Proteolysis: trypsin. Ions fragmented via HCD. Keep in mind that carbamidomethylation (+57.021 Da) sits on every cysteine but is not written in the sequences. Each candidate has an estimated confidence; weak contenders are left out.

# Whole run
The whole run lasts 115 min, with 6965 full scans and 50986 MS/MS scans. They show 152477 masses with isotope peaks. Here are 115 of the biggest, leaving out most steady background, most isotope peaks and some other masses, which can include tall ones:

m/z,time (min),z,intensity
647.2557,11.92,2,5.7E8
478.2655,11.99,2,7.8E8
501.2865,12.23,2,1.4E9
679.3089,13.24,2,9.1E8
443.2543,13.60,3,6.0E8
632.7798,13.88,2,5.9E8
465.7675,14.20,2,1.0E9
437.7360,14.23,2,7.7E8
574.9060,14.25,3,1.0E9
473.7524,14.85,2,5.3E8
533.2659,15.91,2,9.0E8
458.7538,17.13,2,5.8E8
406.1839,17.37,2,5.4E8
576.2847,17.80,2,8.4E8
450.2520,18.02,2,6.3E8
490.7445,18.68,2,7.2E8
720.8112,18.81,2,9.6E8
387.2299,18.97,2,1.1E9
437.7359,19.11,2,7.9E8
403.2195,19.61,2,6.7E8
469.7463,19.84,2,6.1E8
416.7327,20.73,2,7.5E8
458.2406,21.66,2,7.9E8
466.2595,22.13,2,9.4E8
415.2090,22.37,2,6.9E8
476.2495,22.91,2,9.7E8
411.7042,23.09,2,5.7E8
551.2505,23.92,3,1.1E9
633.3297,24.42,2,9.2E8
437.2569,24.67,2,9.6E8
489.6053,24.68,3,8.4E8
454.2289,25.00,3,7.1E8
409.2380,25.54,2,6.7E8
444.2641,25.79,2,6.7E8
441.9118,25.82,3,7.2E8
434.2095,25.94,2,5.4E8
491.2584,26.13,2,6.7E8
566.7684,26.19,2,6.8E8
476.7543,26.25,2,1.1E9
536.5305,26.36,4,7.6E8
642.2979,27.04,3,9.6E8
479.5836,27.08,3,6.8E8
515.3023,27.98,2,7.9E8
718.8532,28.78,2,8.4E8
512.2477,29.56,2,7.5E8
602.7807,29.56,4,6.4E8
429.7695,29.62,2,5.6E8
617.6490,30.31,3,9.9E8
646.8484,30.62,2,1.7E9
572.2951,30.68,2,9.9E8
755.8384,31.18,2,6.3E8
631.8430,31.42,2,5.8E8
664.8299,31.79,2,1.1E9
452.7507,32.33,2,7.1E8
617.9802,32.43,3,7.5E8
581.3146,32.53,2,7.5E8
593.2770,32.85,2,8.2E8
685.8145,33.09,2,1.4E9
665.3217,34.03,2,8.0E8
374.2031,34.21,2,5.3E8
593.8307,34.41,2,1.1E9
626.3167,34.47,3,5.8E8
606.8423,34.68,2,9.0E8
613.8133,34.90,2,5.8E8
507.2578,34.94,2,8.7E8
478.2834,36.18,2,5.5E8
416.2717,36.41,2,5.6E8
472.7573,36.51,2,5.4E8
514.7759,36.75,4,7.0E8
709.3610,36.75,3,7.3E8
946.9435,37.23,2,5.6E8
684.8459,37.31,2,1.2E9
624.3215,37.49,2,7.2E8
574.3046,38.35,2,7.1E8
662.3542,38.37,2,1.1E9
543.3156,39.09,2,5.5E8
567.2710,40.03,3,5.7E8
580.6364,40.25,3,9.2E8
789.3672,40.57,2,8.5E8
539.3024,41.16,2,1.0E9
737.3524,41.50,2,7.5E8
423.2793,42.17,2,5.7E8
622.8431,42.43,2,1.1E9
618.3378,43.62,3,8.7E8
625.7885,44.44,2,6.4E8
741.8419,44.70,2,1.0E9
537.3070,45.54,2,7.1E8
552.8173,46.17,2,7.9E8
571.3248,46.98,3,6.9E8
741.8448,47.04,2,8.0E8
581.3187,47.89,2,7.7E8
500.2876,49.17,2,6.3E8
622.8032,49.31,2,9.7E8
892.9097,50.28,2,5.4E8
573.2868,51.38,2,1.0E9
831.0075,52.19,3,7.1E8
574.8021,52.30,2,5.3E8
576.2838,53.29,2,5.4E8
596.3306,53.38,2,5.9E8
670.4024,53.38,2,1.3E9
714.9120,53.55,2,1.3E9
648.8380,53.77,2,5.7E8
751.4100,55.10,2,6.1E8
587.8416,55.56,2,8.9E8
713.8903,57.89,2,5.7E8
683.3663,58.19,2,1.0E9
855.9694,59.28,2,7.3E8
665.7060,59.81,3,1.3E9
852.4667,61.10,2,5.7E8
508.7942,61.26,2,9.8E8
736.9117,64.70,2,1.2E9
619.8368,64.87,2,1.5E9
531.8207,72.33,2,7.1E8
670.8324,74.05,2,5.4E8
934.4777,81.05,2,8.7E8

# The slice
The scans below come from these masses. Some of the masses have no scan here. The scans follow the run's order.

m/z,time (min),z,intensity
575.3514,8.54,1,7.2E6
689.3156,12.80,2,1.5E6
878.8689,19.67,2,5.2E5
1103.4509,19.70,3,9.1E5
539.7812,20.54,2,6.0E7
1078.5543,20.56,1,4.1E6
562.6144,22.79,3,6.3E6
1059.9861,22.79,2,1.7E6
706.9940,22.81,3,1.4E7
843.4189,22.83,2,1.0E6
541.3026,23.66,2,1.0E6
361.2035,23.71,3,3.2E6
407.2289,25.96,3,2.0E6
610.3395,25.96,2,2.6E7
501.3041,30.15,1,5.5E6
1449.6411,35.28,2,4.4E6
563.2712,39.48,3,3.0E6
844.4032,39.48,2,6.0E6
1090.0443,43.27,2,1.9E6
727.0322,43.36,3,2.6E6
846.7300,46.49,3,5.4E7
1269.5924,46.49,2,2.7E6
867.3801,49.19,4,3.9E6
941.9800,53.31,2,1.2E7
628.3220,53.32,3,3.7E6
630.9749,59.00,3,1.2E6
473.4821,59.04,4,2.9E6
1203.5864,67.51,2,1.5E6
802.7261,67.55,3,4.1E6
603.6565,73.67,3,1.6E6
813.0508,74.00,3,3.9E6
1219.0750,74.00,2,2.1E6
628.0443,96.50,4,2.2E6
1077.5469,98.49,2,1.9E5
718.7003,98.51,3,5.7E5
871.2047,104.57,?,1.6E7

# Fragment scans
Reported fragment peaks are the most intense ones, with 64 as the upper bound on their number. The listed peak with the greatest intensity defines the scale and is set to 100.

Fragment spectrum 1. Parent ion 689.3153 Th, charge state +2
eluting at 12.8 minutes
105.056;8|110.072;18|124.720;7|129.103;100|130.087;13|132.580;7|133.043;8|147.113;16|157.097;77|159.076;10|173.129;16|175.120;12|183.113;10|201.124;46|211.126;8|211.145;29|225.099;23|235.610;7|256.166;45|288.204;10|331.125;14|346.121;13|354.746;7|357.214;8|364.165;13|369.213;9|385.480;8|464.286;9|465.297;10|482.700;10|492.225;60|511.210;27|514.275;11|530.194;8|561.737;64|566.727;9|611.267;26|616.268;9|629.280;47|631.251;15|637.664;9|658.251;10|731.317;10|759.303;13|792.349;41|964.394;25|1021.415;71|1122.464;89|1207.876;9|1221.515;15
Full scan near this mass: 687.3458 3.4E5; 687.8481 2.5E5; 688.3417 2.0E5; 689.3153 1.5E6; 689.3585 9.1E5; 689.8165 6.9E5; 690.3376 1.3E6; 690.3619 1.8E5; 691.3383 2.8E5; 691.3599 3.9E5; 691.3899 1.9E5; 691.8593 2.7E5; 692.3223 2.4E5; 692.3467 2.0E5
Assignment: GVVTGGDYHGAGCK
Reliability: 99%
Marked peaks: 110.072 -> imm(H) | 129.103 -> a2 | 130.087 -> y1-NH3 | 133.043 -> imm(C(cam)) | 147.113 -> y1 | 157.097 -> b2 | 159.076 -> internal TG | 173.129 -> internal VT-CO | 183.113 -> internal VT-H2O | 201.124 -> internal VT | 256.166 -> b3 | 331.125 -> internal TGGD | 357.214 -> b4 | 364.165 -> y3 | 482.700 -> y9++ | 492.225 -> y5 | 511.210 -> y10++ | 561.737 -> y11++ | 611.267 -> y12++ | 616.268 -> b13++ | 629.280 -> y6 | 792.349 -> y7 | 964.394 -> y9 | 1021.415 -> y10 | 1122.464 -> y11

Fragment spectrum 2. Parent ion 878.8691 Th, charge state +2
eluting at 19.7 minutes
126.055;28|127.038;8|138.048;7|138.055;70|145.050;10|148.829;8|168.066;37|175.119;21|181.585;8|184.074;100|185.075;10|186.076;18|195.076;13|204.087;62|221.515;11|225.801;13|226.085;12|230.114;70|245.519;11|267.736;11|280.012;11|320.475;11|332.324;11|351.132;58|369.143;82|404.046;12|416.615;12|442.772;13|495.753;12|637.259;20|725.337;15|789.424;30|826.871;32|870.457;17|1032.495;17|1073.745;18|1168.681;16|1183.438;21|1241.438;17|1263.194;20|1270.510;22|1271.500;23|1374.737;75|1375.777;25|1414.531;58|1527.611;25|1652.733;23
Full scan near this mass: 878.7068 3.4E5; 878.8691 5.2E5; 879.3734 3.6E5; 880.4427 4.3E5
Assignment: TQLGSSSSDEQSMEDR
Reliability: 90%
Marked peaks: 175.119 -> y1 | 230.114 -> b2 | 637.259 -> y5 | 1183.438 -> y10 | 1270.510 -> y11 | 1414.531 -> y13 | 1527.611 -> y14

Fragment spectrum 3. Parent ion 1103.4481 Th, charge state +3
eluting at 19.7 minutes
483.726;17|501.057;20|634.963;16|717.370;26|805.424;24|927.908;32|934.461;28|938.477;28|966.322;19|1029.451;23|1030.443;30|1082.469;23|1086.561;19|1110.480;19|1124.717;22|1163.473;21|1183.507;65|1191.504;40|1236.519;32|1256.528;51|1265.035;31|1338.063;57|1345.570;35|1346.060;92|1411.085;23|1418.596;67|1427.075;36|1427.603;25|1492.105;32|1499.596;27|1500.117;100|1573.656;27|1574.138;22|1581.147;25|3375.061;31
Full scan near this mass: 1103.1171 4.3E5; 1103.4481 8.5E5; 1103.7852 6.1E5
Assignment: no reliable match

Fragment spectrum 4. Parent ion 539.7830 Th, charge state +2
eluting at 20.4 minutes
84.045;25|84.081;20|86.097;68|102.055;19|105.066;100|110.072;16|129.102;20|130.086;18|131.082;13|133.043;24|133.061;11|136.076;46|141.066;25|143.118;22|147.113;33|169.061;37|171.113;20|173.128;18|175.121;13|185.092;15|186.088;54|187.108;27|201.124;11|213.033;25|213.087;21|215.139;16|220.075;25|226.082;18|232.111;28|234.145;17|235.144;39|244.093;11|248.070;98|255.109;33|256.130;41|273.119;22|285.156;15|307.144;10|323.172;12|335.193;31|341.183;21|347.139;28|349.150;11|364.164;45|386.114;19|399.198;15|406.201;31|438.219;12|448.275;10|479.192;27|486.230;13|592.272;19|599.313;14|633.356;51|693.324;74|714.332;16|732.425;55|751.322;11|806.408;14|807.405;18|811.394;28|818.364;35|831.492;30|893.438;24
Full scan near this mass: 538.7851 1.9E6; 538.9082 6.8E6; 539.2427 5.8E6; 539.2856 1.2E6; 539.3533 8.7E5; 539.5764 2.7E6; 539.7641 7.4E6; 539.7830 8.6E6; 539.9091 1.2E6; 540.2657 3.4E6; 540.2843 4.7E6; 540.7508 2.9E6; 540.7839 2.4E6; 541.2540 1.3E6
Assignment: SCVVGQITSK
Reliability: 99%
Marked peaks: 84.045 -> imm(Q-NH3) | 84.081 -> imm(K-NH3) | 86.097 -> imm(L/I) | 129.102 -> y1-H2O | 130.086 -> y1-NH3 | 133.043 -> imm(C(cam)) | 147.113 -> y1 | 220.075 -> a2 | 234.145 -> y2 | 248.070 -> b2 | 285.156 -> internal VGQ | 335.193 -> y3 | 347.139 -> b3 | 448.275 -> y4 | 633.356 -> y6 | 732.425 -> y7 | 831.492 -> y8
Further peaks fit a co-eluting peptide: ANSITLDGCK (2+), giving 186.088 -> b2 | 273.119 -> b3 | 307.144 -> y2 | 364.164 -> y3 | 479.192 -> y4 | 592.272 -> y5 | 693.324 -> y6 | 806.408 -> y7 | 893.438 -> y8

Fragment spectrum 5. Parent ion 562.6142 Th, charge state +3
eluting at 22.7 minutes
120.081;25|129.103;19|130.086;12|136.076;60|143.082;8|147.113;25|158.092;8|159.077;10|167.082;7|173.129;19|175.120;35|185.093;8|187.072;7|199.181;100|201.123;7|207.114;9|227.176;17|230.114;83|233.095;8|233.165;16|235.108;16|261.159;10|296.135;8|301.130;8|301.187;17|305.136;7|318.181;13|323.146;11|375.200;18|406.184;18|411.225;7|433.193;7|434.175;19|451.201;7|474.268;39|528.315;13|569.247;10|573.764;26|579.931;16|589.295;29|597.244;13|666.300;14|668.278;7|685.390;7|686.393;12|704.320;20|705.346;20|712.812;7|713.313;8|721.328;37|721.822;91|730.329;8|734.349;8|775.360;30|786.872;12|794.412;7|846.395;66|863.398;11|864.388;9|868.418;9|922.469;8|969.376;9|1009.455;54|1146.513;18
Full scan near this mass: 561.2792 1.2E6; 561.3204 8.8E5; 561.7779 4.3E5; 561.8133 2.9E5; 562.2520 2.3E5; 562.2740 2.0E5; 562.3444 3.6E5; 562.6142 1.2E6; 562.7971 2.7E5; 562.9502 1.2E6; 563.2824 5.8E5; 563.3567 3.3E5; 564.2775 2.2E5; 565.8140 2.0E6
Assignment: LIQGQHYAADDVAER
Reliability: 99%
Marked peaks: 136.076 -> imm(Y) | 143.082 -> internal AA | 158.092 -> y1-NH3 | 159.077 -> internal AD-CO | 175.120 -> y1 | 187.072 -> internal AD | 199.181 -> a2 | 207.114 -> internal YA-CO | 227.176 -> b2 | 235.108 -> internal YA | 301.130 -> internal HY | 323.146 -> internal GQH | 375.200 -> y3 | 474.268 -> y4 | 573.764 -> y10++ | 589.295 -> y5 | 666.300 -> y12++ | 704.320 -> y6 | 721.328 -> y13-H2O++ | 721.822 -> y13-NH3++ | 730.329 -> y13++ | 775.360 -> y7 | 786.872 -> y14++ | 846.395 -> y8 | 1009.455 -> y9 | 1146.513 -> y10

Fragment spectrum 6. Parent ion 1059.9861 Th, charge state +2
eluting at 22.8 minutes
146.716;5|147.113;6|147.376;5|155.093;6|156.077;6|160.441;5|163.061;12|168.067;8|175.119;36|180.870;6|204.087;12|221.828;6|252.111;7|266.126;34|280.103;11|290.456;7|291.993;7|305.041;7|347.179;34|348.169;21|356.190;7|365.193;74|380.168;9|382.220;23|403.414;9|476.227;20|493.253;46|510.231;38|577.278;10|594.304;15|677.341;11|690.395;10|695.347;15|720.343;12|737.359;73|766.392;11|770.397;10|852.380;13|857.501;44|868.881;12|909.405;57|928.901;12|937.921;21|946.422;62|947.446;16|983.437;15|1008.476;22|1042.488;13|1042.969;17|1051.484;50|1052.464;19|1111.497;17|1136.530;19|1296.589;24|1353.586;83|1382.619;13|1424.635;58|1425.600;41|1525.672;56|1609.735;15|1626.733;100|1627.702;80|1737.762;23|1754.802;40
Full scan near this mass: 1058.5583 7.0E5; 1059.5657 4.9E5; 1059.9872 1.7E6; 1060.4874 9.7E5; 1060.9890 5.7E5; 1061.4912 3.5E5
Assignment: LNHQTTAGCQVGDQVYGDR
Reliability: 99%
Marked peaks: 175.119 -> y1 | 252.111 -> internal NH | 266.126 -> internal HQ | 347.179 -> b3-H2O | 348.169 -> b3-NH3 | 365.193 -> b3 | 380.168 -> internal NHQ | 476.227 -> b4-NH3 | 493.253 -> b4 | 510.231 -> y4 | 577.278 -> b5-NH3 | 594.304 -> b5 | 677.341 -> b6-H2O | 695.347 -> b6 | 720.343 -> y6-NH3 | 737.359 -> y6 | 766.392 -> b7 | 852.380 -> y7 | 868.881 -> y16-H2O++ | 909.405 -> y8 | 937.921 -> y17-NH3++ | 946.422 -> y17++ | 983.437 -> b9 | 1008.476 -> y9 | 1051.484 -> prec-NH3++ | 1111.497 -> b10 | 1136.530 -> y10 | 1353.586 -> y12 | 1382.619 -> b13 | 1424.635 -> y13 | 1525.672 -> y14 | 1609.735 -> b15 | 1626.733 -> y15 | 1737.762 -> y16-NH3 | 1754.802 -> y16

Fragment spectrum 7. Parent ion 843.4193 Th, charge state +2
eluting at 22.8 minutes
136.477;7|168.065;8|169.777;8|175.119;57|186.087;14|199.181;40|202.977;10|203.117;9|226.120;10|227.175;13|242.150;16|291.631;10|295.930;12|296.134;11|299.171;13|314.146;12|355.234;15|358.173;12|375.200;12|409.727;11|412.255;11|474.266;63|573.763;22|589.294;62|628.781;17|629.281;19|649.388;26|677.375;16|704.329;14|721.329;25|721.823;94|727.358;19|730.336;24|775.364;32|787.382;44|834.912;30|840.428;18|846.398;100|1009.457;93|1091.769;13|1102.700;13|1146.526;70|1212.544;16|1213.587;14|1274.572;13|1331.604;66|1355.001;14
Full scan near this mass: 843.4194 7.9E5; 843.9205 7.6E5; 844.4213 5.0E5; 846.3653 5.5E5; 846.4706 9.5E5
Same neutral mass as scan 5, in a different charge state and at about the same time. Shared peaks include scan 5's y5, y6, y7, y8, y9, y10, y10++ and y13++.
Assignment: LIQGQHYAADDVAER
Reliability: 99%
Marked peaks: 175.119 -> y1 | 186.087 -> internal QG | 199.181 -> a2 | 227.175 -> b2 | 242.150 -> internal IQ | 299.171 -> internal IQG | 314.146 -> internal QGQ | 355.234 -> b3 | 358.173 -> y3-NH3 | 375.200 -> y3 | 412.255 -> b4 | 474.266 -> y4 | 573.763 -> y10++ | 589.294 -> y5 | 628.781 -> y11-H2O++ | 629.281 -> y11-NH3++ | 677.375 -> b6 | 704.329 -> y6 | 721.329 -> y13-H2O++ | 721.823 -> y13-NH3++ | 730.336 -> y13++ | 775.364 -> y7 | 834.912 -> prec-NH3++ | 840.428 -> b7 | 846.398 -> y8 | 1009.457 -> y9 | 1146.526 -> y10 | 1212.544 -> b11 | 1274.572 -> y11 | 1331.604 -> y12

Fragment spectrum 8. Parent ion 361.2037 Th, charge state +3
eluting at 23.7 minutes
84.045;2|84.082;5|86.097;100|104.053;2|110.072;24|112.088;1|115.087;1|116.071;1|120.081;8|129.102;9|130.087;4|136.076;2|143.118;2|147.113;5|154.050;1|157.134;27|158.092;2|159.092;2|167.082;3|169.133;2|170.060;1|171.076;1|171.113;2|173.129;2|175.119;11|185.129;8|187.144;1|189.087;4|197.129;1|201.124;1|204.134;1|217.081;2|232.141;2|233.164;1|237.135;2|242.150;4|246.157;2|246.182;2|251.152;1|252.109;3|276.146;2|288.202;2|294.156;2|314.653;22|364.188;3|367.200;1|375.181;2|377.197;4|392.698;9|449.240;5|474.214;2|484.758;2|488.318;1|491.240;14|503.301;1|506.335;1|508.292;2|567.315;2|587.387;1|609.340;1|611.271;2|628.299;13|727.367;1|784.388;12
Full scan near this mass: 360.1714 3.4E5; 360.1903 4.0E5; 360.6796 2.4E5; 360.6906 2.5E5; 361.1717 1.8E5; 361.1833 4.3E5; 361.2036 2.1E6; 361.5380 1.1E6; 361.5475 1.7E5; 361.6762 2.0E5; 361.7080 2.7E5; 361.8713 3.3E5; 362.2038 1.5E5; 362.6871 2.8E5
Assignment: LAIGVHNMAR
Reliability: 99%
Marked peaks: 86.097 -> imm(L/I) | 104.053 -> imm(M) | 110.072 -> imm(H) | 112.088 -> imm(R-NH3) | 143.118 -> internal IG-CO | 157.134 -> a2 | 158.092 -> y1-NH3 | 171.113 -> internal IG | 175.119 -> y1 | 185.129 -> b2 | 237.135 -> internal VH | 242.150 -> internal AIG | 246.157 -> y2 | 252.109 -> internal HN | 294.156 -> internal GVH | 314.653 -> y5++ | 364.188 -> y6++ | 377.197 -> y3 | 392.698 -> y7++ | 449.240 -> y8++ | 474.214 -> y4-NH3 | 484.758 -> y9++ | 491.240 -> y4 | 611.271 -> y5-NH3 | 628.299 -> y5 | 727.367 -> y6 | 784.388 -> y7

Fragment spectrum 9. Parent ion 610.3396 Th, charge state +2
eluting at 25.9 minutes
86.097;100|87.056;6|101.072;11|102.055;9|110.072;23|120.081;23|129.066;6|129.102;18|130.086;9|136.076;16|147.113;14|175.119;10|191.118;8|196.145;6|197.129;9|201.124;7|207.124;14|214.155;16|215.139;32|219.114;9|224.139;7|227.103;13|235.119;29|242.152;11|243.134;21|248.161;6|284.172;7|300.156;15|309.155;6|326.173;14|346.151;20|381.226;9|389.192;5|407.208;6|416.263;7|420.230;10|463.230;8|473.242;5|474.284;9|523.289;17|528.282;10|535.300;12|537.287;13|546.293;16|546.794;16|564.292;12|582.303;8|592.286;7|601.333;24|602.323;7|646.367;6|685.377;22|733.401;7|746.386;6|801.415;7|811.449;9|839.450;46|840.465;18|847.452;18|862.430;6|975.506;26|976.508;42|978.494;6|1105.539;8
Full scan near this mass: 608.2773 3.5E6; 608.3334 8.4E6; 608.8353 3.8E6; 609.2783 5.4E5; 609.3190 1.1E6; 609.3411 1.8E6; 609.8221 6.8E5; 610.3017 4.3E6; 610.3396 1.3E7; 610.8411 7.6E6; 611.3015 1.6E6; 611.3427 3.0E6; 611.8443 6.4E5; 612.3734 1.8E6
Assignment: FAVRPNPGPHK
Reliability: 99%
Marked peaks: 87.056 -> imm(N) | 110.072 -> imm(H) | 120.081 -> imm(F) | 129.102 -> y1-H2O | 130.086 -> y1-NH3 | 147.113 -> y1 | 191.118 -> a2 | 219.114 -> b2 | 284.172 -> y2 | 309.155 -> internal PNP | 381.226 -> y3 | 389.192 -> internal PGPH | 420.230 -> b8++ | 463.230 -> internal PNPGP | 474.284 -> b4 | 528.282 -> b10-H2O++ | 535.300 -> y5 | 537.287 -> b10++ | 601.333 -> prec-H2O++ | 685.377 -> b6 | 839.450 -> b8

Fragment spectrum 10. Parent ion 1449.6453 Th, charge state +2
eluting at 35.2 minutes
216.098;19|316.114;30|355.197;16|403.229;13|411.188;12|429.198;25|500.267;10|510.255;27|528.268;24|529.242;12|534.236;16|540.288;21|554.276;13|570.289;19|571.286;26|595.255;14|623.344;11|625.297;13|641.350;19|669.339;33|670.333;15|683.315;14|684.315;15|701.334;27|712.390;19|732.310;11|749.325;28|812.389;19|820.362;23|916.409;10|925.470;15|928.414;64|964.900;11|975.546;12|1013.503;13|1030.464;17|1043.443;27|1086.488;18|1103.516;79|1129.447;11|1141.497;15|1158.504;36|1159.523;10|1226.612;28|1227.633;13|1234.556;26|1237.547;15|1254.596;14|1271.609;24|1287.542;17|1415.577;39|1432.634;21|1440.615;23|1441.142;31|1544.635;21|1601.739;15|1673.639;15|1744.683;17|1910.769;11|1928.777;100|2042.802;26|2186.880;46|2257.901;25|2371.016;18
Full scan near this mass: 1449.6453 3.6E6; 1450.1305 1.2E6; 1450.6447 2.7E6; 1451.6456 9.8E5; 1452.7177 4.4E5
Assignment: EGEIVLAGSNPSAEEGAEDDGSDEHVER
Reliability: 90%
Marked peaks: 216.098 -> internal AGS | 316.114 -> b3 | 403.229 -> y3 | 411.188 -> b4-H2O | 429.198 -> b4 | 510.255 -> b5-H2O | 528.268 -> b5 | 540.288 -> y4 | 623.344 -> b6-H2O | 641.350 -> b6 | 669.339 -> y5 | 712.390 -> b7 | 928.414 -> y8 | 964.900 -> y18++ | 1043.443 -> y9 | 1129.447 -> y22++ | 1415.577 -> y13 | 1440.615 -> prec-H2O++ | 1441.142 -> prec-NH3++ | 1544.635 -> y14 | 1673.639 -> y15 | 1744.683 -> y16 | 1910.769 -> y18-H2O | 1928.777 -> y18 | 2042.802 -> y19 | 2186.880 -> y21 | 2257.901 -> y22 | 2371.016 -> y23

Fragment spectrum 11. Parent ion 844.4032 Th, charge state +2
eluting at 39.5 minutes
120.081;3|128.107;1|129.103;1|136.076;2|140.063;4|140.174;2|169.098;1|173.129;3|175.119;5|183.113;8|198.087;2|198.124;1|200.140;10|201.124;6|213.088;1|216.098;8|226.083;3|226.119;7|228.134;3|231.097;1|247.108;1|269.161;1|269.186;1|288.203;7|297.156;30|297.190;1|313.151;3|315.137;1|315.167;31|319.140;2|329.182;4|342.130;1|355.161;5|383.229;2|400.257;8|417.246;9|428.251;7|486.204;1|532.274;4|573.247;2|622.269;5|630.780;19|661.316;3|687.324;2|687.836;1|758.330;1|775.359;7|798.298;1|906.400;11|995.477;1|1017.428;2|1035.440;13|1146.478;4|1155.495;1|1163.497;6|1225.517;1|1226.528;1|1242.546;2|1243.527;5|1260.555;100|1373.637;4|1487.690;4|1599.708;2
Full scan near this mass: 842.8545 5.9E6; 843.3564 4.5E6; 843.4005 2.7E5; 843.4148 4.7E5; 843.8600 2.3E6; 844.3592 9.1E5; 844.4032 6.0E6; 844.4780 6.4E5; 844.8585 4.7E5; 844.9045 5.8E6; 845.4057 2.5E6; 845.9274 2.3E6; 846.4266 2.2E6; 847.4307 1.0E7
Assignment: VTNLPQEMNEDELR
Reliability: 99%
Marked peaks: 173.129 -> a2 | 175.119 -> y1 | 183.113 -> b2-H2O | 198.087 -> internal TN-H2O | 198.124 -> internal PQ-CO | 200.140 -> internal NL-CO | 201.124 -> b2 | 216.098 -> internal TN | 226.119 -> internal PQ | 228.134 -> internal NL | 288.203 -> y2 | 297.156 -> b3-H2O | 315.167 -> b3 | 329.182 -> internal TNL | 355.161 -> internal PQE | 400.257 -> a4 | 417.246 -> y3 | 428.251 -> b4 | 486.204 -> internal PQEM | 532.274 -> y4 | 573.247 -> y9-H2O++ | 622.269 -> y10-NH3++ | 630.780 -> y10++ | 661.316 -> y5 | 687.324 -> y11++ | 758.330 -> y6-NH3 | 775.359 -> y6 | 906.400 -> y7 | 1017.428 -> y8-H2O | 1035.440 -> y8 | 1146.478 -> y9-NH3 | 1163.497 -> y9 | 1242.546 -> y10-H2O | 1243.527 -> y10-NH3 | 1260.555 -> y10 | 1373.637 -> y11 | 1487.690 -> y12

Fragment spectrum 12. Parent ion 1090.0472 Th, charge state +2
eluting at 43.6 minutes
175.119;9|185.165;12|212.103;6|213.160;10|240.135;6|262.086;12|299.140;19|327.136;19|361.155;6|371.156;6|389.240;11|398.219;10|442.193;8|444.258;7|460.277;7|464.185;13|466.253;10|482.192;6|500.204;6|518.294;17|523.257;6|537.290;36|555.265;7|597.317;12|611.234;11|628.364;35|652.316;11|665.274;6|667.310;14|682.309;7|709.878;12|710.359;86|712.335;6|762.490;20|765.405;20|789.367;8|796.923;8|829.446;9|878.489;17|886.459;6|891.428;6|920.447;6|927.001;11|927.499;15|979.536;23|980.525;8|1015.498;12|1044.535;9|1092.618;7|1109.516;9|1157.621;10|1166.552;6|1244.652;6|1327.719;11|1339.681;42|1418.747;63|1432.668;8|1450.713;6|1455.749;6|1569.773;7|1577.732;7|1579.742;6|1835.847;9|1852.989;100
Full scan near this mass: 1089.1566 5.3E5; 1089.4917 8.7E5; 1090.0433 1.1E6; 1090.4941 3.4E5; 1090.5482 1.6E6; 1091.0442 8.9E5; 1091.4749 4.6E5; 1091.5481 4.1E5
Assignment: VIEGPTDQPNIEEEPAALEK
Reliability: 90%
Marked peaks: 185.165 -> a2 | 213.160 -> b2 | 389.240 -> y3 | 460.277 -> y4 | 597.317 -> b6 | 628.364 -> y6 | 886.459 -> y8 | 920.447 -> b9-NH3 | 1015.498 -> y9 | 1339.681 -> y12 | 1450.713 -> y13-NH3

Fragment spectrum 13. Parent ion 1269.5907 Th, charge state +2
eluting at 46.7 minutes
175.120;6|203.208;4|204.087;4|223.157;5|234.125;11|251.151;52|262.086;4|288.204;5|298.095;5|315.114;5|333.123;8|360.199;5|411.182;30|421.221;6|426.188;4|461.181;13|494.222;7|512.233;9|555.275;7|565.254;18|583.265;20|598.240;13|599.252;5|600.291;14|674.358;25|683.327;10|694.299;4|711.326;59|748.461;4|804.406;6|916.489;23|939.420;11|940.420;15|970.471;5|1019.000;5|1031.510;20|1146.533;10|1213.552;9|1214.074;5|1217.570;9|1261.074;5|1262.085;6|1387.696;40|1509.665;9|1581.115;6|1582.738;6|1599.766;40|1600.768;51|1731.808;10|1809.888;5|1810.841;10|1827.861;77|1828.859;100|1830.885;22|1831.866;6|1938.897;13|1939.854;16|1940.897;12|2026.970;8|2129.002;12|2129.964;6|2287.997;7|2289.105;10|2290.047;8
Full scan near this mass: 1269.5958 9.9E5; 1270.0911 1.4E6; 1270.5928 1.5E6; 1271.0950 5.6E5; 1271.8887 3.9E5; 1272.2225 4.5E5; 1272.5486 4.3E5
Assignment: LHCTAQPMPDGLADDIEGGTVNAR
Reliability: 99%
Marked peaks: 175.120 -> y1 | 223.157 -> a2 | 251.151 -> b2 | 262.086 -> internal CT | 315.114 -> internal CTA-H2O | 333.123 -> internal CTA | 360.199 -> y3 | 411.182 -> b3 | 461.181 -> internal CTAQ | 494.222 -> b4-H2O | 512.233 -> b4 | 555.275 -> a5 | 565.254 -> b5-H2O | 583.265 -> b5 | 600.291 -> y12-H2O++ | 674.358 -> y7 | 683.327 -> a6 | 694.299 -> b6-NH3 | 711.326 -> b6 | 916.489 -> y9 | 939.420 -> b8 | 1031.510 -> y10 | 1146.533 -> y11 | 1217.570 -> y12 | 1261.074 -> prec-NH3++ | 1387.696 -> y14 | 1582.738 -> y16-NH3 | 1599.766 -> y16 | 1600.768 -> y16 isotope | 1810.841 -> y18-NH3 | 1827.861 -> y18 | 1828.859 -> y18 isotope | 1938.897 -> y19-NH3 | 2026.970 -> y20 | 2287.997 -> y22

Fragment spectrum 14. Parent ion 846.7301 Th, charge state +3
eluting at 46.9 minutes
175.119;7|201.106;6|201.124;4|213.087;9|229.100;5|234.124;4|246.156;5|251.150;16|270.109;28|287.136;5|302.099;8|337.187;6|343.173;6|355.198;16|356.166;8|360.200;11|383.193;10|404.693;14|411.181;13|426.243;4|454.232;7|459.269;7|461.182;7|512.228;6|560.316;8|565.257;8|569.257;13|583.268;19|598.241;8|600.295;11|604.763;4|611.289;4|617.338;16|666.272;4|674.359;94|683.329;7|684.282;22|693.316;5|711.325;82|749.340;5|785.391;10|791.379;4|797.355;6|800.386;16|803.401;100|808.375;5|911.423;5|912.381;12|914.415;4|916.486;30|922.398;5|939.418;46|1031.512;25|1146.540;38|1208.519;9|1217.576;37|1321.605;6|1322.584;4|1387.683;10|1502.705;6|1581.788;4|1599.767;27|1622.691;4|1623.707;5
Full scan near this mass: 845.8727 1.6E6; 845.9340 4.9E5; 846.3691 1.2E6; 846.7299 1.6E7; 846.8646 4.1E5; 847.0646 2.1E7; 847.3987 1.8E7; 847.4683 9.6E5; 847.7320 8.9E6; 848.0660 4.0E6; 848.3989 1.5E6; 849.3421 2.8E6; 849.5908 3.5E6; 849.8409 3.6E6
Same neutral mass as scan 13, in a different charge state and at about the same time. The peaks in common include that scan's y3, y7, y9, y10, y11, y12, y14 and y16.
Assignment: LHCTAQPMPDGLADDIEGGTVNAR
Reliability: 99%
Marked peaks: 175.119 -> y1 | 201.106 -> internal PM-CO | 201.124 -> internal TV | 213.087 -> internal PD | 229.100 -> internal PM | 246.156 -> y2 | 251.150 -> b2 | 270.109 -> internal PDG | 302.099 -> internal ADD | 343.173 -> y3-NH3 | 356.166 -> b6++ | 360.200 -> y3 | 383.193 -> internal PDGL | 404.693 -> b7++ | 411.181 -> b3 | 454.232 -> internal PDGLA | 459.269 -> y4 | 461.182 -> internal CTAQ | 512.228 -> b4 | 560.316 -> y5 | 565.257 -> b5-H2O | 569.257 -> internal PDGLAD | 583.268 -> b5 | 604.763 -> b11++ | 611.289 -> internal PMPDGL | 617.338 -> y6 | 674.359 -> y7 | 683.329 -> a6 | 693.316 -> b6-H2O | 711.325 -> b6 | 785.391 -> y8-H2O | 791.379 -> y16-H2O++ | 800.386 -> y16++ | 803.401 -> y8 | 808.375 -> b7 | 911.423 -> a8 | 916.486 -> y9 | 922.398 -> b8-NH3 | 939.418 -> b8 | 1031.512 -> y10 | 1146.540 -> y11 | 1208.519 -> b11 | 1217.576 -> y12 | 1321.605 -> b12 | 1387.683 -> y14 | 1502.705 -> y15 | 1599.767 -> y16 | 1622.691 -> b15 | 1623.707 -> b15 isotope

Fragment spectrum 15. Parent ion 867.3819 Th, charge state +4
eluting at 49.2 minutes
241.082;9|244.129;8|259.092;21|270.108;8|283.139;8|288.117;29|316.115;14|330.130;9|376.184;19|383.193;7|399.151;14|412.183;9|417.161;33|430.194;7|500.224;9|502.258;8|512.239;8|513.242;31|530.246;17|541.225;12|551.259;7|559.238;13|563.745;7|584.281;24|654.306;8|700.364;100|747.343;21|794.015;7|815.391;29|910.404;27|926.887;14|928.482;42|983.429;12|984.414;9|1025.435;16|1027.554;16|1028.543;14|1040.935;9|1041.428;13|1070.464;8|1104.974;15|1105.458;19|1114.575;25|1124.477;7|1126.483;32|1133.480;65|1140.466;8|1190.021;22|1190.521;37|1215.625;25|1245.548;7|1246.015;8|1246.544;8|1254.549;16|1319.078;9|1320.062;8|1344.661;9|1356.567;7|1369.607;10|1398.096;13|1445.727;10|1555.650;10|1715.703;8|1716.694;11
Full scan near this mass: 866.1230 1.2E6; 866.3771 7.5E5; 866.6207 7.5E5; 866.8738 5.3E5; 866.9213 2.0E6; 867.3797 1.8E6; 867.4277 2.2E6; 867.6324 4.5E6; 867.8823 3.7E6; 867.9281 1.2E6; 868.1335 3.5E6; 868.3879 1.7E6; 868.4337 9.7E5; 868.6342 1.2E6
Assignment: AATGEEISAEELGGADLHCGESGVTDYYAHNDK
Reliability: 99%
Marked peaks: 241.082 -> internal EE-H2O | 244.129 -> b3 | 259.092 -> internal EE | 283.139 -> b4-H2O | 316.115 -> internal GEE | 330.130 -> internal AEE | 376.184 -> y3 | 412.183 -> b5-H2O | 417.161 -> internal TGEE | 430.194 -> b5 | 500.224 -> y13+++ | 513.242 -> y4 | 541.225 -> b6-H2O | 559.238 -> b6 | 563.745 -> y9++ | 584.281 -> y5 | 654.306 -> b7-H2O | 747.343 -> y6 | 910.404 -> y7 | 926.887 -> y16++ | 983.429 -> y17++ | 1025.435 -> y8 | 1040.935 -> y18++ | 1041.428 -> y18++ isotope | 1070.464 -> b11-H2O | 1104.974 -> y20++ | 1124.477 -> y21-H2O++ | 1126.483 -> y9 | 1133.480 -> y21++ | 1190.021 -> y22++ | 1190.521 -> y22++ isotope | 1245.548 -> y23-H2O++ | 1254.549 -> y23++ | 1319.078 -> y24++ | 1369.607 -> y12 | 1398.096 -> y26++ | 1715.703 -> y15 | 1716.694 -> y15 isotope

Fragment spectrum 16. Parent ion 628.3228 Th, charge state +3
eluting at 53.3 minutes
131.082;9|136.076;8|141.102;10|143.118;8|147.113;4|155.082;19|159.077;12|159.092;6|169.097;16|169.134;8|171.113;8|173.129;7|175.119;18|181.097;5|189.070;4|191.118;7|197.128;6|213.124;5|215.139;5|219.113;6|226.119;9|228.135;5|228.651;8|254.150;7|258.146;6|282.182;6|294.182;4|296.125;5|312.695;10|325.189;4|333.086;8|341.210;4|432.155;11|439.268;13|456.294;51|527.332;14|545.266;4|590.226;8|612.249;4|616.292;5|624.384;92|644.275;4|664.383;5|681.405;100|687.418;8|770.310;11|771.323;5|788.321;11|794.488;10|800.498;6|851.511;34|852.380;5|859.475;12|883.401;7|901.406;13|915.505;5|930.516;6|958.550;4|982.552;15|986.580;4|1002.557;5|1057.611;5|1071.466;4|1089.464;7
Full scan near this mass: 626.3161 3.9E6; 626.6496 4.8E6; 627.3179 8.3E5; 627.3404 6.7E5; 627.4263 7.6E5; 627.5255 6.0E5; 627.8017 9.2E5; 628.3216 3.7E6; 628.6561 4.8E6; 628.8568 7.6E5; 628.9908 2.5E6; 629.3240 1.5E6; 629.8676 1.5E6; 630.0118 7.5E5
Assignment: SAVGCDPTIMGIGPAPAIR
Reliability: 99%
Marked peaks: 131.082 -> a2 | 141.102 -> internal PA-CO | 143.118 -> internal AV-CO | 155.082 -> internal GP | 159.077 -> b2 | 169.097 -> internal PA | 171.113 -> internal AV | 175.119 -> y1 | 189.070 -> internal MG | 197.128 -> internal TI-H2O | 215.139 -> internal TI | 226.119 -> internal GPA | 228.135 -> internal AVG | 228.651 -> y4++ | 258.146 -> b3 | 282.182 -> internal PAI | 312.695 -> y6++ | 325.189 -> internal GIGP | 333.086 -> internal GCD | 341.210 -> y7++ | 432.155 -> internal VGCD | 439.268 -> y4-NH3 | 456.294 -> y4 | 527.332 -> y5 | 590.226 -> b6 | 624.384 -> y6 | 664.383 -> y7-NH3 | 681.405 -> y7 | 770.310 -> b8-H2O | 788.321 -> b8 | 794.488 -> y8 | 851.511 -> y9 | 883.401 -> b9-H2O | 901.406 -> b9 | 982.552 -> y10 | 1071.466 -> b11-H2O | 1089.464 -> b11

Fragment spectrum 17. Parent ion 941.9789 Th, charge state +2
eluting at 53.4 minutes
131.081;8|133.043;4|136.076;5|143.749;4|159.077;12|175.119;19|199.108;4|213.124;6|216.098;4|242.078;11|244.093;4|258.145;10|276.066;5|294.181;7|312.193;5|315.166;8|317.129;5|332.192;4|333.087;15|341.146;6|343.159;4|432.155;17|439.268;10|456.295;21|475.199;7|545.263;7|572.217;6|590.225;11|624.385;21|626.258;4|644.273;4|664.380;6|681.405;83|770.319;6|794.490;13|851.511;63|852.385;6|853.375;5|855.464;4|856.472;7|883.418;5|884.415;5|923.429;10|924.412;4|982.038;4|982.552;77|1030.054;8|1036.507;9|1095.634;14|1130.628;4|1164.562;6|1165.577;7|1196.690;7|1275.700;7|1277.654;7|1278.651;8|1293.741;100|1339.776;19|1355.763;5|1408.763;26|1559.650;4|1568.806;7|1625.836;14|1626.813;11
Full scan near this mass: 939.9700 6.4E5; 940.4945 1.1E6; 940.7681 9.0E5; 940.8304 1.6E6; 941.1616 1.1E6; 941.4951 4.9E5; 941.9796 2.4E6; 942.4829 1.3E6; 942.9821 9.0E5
The same neutral mass as scan 16, in a different charge state and at about the same time. Shared peaks include that scan's b6, y1, y4, y6, y7, y8, y9 and y10.
Assignment: SAVGCDPTIMGIGPAPAIR
Reliability: 99%
Marked peaks: 131.081 -> a2 | 133.043 -> imm(C(cam)) | 159.077 -> b2 | 175.119 -> y1 | 199.108 -> internal PT | 258.145 -> b3 | 276.066 -> internal CD | 294.181 -> internal PTI-H2O | 312.193 -> internal PTI | 315.166 -> b4 | 317.129 -> internal VGC | 333.087 -> internal GCD | 432.155 -> internal VGCD | 439.268 -> y4-NH3 | 456.295 -> y4 | 475.199 -> b5 | 572.217 -> b6-H2O | 590.225 -> b6 | 624.385 -> y6 | 664.380 -> y7-NH3 | 681.405 -> y7 | 770.319 -> b8-H2O | 794.490 -> y8 | 851.511 -> y9 | 982.552 -> y10 | 1095.634 -> y11 | 1196.690 -> y12 | 1293.741 -> y13 | 1408.763 -> y14 | 1568.806 -> y15

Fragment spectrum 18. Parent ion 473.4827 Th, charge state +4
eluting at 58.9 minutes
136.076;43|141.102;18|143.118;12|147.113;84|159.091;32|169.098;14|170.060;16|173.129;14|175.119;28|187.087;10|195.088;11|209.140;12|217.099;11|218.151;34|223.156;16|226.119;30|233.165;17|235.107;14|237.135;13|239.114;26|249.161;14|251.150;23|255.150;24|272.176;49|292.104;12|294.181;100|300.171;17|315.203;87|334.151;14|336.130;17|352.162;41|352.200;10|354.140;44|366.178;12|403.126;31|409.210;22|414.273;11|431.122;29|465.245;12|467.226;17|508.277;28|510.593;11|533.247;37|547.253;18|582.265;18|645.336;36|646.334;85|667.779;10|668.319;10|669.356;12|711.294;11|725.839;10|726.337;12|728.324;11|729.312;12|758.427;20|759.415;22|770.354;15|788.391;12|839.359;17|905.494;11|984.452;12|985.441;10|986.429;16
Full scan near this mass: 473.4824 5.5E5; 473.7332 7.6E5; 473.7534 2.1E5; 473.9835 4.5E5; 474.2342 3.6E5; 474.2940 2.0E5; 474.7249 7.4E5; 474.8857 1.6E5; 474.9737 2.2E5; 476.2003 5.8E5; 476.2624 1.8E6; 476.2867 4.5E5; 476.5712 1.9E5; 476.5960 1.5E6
Assignment: FDTHIDEQFLHVDFK
Reliability: 99%
Marked peaks: 147.113 -> y1 | 235.107 -> a2 | 294.181 -> y2 | 336.130 -> internal DTH-H2O | 352.162 -> internal HVD | 352.200 -> internal THI | 354.140 -> internal DTH | 366.178 -> internal HID | 409.210 -> y3 | 465.245 -> internal LHVD | 467.226 -> internal DTHI | 508.277 -> y4 | 533.247 -> b13+++ | 582.265 -> b14+++ | 645.336 -> y5 | 729.312 -> b6 | 758.427 -> y6 | 905.494 -> y7 | 986.429 -> b8

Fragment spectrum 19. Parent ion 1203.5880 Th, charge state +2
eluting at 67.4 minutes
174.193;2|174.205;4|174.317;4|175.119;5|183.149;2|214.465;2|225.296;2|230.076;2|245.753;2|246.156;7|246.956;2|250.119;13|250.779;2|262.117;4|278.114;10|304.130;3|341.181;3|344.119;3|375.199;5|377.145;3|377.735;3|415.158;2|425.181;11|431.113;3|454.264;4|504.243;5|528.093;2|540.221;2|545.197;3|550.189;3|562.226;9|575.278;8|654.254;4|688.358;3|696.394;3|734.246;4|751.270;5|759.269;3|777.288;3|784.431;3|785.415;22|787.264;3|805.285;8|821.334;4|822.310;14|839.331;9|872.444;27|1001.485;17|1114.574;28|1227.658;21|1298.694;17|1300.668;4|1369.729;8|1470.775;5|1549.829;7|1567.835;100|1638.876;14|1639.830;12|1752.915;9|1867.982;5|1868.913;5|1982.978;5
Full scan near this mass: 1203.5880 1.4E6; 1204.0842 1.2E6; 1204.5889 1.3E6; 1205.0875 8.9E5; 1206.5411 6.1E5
Assignment: NYFNDNAPTAALLESPIAEEAR
Reliability: 99%
Marked peaks: 175.119 -> y1 | 230.076 -> internal ND | 246.156 -> y2 | 250.119 -> a2 | 262.117 -> internal FN | 278.114 -> b2 | 341.181 -> internal APTA | 344.119 -> internal NDN | 375.199 -> y3 | 377.145 -> internal FND | 415.158 -> internal NDNA | 425.181 -> b3 | 454.264 -> internal PTAAL | 504.243 -> y4 | 575.278 -> y5 | 654.254 -> b5 | 688.358 -> y6 | 751.270 -> b6-NH3 | 785.415 -> y7 | 822.310 -> b7-NH3 | 839.331 -> b7 | 872.444 -> y8 | 1001.485 -> y9 | 1114.574 -> y10 | 1227.658 -> y11 | 1298.694 -> y12 | 1369.729 -> y13 | 1470.775 -> y14 | 1549.829 -> y15-H2O | 1567.835 -> y15 | 1638.876 -> y16 | 1752.915 -> y17

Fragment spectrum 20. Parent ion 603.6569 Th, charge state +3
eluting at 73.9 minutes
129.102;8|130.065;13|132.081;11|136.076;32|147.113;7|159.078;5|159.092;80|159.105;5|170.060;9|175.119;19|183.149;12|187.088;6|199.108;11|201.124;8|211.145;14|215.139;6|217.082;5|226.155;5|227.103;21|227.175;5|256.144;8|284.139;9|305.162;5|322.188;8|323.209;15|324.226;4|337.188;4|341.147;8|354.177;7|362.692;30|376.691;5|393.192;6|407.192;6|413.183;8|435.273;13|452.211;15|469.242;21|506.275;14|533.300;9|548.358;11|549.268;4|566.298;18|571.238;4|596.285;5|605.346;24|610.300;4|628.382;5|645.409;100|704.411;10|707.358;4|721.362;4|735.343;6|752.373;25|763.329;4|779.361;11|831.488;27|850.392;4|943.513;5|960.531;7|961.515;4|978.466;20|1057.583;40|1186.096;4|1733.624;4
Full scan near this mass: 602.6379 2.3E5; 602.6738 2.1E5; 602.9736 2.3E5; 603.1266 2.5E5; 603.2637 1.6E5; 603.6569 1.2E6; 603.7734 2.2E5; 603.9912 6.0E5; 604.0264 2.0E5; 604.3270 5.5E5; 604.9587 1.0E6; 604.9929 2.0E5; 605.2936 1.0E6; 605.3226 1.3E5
Assignment: KPENPWPEWPLIFR
Reliability: 99%
Marked peaks: 159.092 -> imm(W) | 175.119 -> y1 | 183.149 -> internal PL-CO | 199.108 -> internal PE-CO | 211.145 -> internal PL | 226.155 -> b2 | 227.103 -> internal PE | 227.175 -> internal LI | 256.144 -> internal PW-CO | 284.139 -> internal PW | 305.162 -> y2-NH3 | 322.188 -> y2 | 323.209 -> y5++ | 324.226 -> internal PLI | 337.188 -> b3-H2O | 341.147 -> internal PEN | 376.691 -> b6++ | 413.183 -> internal WPE | 435.273 -> y3 | 452.211 -> b4-NH3 | 469.242 -> b4 | 548.358 -> y4 | 549.268 -> b5-NH3 | 566.298 -> b5 | 628.382 -> y5-NH3 | 645.409 -> y5 | 735.343 -> b6-NH3 | 752.373 -> b6 | 831.488 -> y6 | 943.513 -> y7-NH3 | 960.531 -> y7 | 978.466 -> b8 | 1057.583 -> y8

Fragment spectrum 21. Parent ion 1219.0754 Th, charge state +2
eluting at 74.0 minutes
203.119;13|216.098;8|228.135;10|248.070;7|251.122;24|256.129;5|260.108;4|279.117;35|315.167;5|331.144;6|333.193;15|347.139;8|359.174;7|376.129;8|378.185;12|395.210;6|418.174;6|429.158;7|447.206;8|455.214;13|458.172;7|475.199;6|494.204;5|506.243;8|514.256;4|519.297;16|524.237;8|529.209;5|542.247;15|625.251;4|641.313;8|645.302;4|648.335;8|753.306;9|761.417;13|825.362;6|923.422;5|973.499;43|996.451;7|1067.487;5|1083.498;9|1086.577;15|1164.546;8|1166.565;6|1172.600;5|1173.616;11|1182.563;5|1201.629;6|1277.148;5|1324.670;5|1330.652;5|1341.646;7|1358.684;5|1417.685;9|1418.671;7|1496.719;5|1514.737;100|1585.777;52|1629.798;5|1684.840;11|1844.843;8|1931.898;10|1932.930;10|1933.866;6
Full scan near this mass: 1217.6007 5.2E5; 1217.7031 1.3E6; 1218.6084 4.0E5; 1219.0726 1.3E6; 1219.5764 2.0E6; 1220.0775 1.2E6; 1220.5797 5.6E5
Assignment: FMVQSCVAPSEDLPDLESVWK
Reliability: 99%
Marked peaks: 216.098 -> internal QS | 228.135 -> internal VQ | 248.070 -> internal SC | 251.122 -> a2 | 256.129 -> internal APS | 260.108 -> internal CV | 279.117 -> b2 | 315.167 -> internal VQS | 331.144 -> internal CVA | 333.193 -> y2 | 347.139 -> internal SCV | 359.174 -> internal MVQ | 376.129 -> internal QSC | 378.185 -> b3 | 418.174 -> internal SCVA | 429.158 -> internal PSED | 455.214 -> internal EDLP | 475.199 -> internal VQSC | 506.243 -> b4 | 519.297 -> y4 | 542.247 -> internal PSEDL | 641.313 -> internal PDLESV | 648.335 -> y5 | 753.306 -> b6 | 761.417 -> y6 | 973.499 -> y8 | 1086.577 -> y9 | 1330.652 -> y11 | 1417.685 -> y12 | 1496.719 -> y13-H2O | 1514.737 -> y13 | 1585.777 -> y14 | 1684.840 -> y15 | 1931.898 -> y17

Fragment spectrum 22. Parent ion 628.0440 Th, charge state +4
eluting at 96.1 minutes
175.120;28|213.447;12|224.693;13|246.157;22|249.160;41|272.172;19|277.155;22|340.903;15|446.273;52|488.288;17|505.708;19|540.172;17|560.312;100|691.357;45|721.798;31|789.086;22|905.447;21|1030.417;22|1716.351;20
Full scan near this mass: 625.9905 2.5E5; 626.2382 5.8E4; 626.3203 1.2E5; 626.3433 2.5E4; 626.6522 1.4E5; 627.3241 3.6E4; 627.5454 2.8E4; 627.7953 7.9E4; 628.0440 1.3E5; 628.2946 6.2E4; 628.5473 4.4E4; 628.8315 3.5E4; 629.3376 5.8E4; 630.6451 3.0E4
Assignment: unidentified

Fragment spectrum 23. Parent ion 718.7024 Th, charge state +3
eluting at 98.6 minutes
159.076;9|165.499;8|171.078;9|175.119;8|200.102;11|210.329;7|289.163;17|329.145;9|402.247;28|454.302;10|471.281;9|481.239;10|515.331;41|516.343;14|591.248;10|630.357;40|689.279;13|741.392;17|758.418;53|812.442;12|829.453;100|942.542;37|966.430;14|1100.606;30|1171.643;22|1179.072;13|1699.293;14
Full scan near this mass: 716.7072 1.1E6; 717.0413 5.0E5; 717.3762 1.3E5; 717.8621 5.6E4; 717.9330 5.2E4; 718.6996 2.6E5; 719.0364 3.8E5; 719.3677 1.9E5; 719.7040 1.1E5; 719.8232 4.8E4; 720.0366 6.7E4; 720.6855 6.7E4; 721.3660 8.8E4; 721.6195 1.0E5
Assignment: GTSTFDGFGIASAIAQDILNR
Reliability: 99%
Marked peaks: 159.076 -> b2 | 175.119 -> y1 | 200.102 -> internal AQ | 289.163 -> y2 | 329.145 -> b4-H2O | 402.247 -> y3 | 515.331 -> y4 | 630.357 -> y5 | 741.392 -> y6-NH3 | 758.418 -> y6 | 829.453 -> y7 | 942.542 -> y8 | 1100.606 -> y10 | 1171.643 -> y11

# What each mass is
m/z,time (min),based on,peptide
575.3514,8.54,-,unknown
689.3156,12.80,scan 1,GVVTGGDYHGAGCK
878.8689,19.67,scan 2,TQLGSSSSDEQSMEDR
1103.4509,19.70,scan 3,unknown
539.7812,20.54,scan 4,SCVVGQITSK
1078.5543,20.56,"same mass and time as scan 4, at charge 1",SCVVGQITSK
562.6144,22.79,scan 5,LIQGQHYAADDVAER
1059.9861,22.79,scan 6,LNHQTTAGCQVGDQVYGDR
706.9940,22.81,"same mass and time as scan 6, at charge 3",LNHQTTAGCQVGDQVYGDR
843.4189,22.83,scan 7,LIQGQHYAADDVAER
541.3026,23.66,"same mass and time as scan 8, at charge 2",LAIGVHNMAR
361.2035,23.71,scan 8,LAIGVHNMAR
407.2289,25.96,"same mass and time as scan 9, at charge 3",FAVRPNPGPHK
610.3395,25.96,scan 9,FAVRPNPGPHK
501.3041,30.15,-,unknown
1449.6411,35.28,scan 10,EGEIVLAGSNPSAEEGAEDDGSDEHVER
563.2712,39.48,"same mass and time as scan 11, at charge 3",VTNLPQEMNEDELR
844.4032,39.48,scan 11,VTNLPQEMNEDELR
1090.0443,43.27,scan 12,VIEGPTDQPNIEEEPAALEK
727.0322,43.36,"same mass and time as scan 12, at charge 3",VIEGPTDQPNIEEEPAALEK
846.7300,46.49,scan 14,LHCTAQPMPDGLADDIEGGTVNAR
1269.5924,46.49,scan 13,LHCTAQPMPDGLADDIEGGTVNAR
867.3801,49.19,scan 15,AATGEEISAEELGGADLHCGESGVTDYYAHNDK
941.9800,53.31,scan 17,SAVGCDPTIMGIGPAPAIR
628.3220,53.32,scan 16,SAVGCDPTIMGIGPAPAIR
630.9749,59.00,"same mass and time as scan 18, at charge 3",FDTHIDEQFLHVDFK
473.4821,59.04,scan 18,FDTHIDEQFLHVDFK
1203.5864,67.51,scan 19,NYFNDNAPTAALLESPIAEEAR
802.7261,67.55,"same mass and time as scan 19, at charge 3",NYFNDNAPTAALLESPIAEEAR
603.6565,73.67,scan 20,KPENPWPEWPLIFR
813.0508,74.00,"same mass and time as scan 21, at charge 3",FMVQSCVAPSEDLPDLESVWK
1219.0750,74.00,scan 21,FMVQSCVAPSEDLPDLESVWK
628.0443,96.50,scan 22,unknown
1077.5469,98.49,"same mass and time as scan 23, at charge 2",GTSTFDGFGIASAIAQDILNR
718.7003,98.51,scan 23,GTSTFDGFGIASAIAQDILNR
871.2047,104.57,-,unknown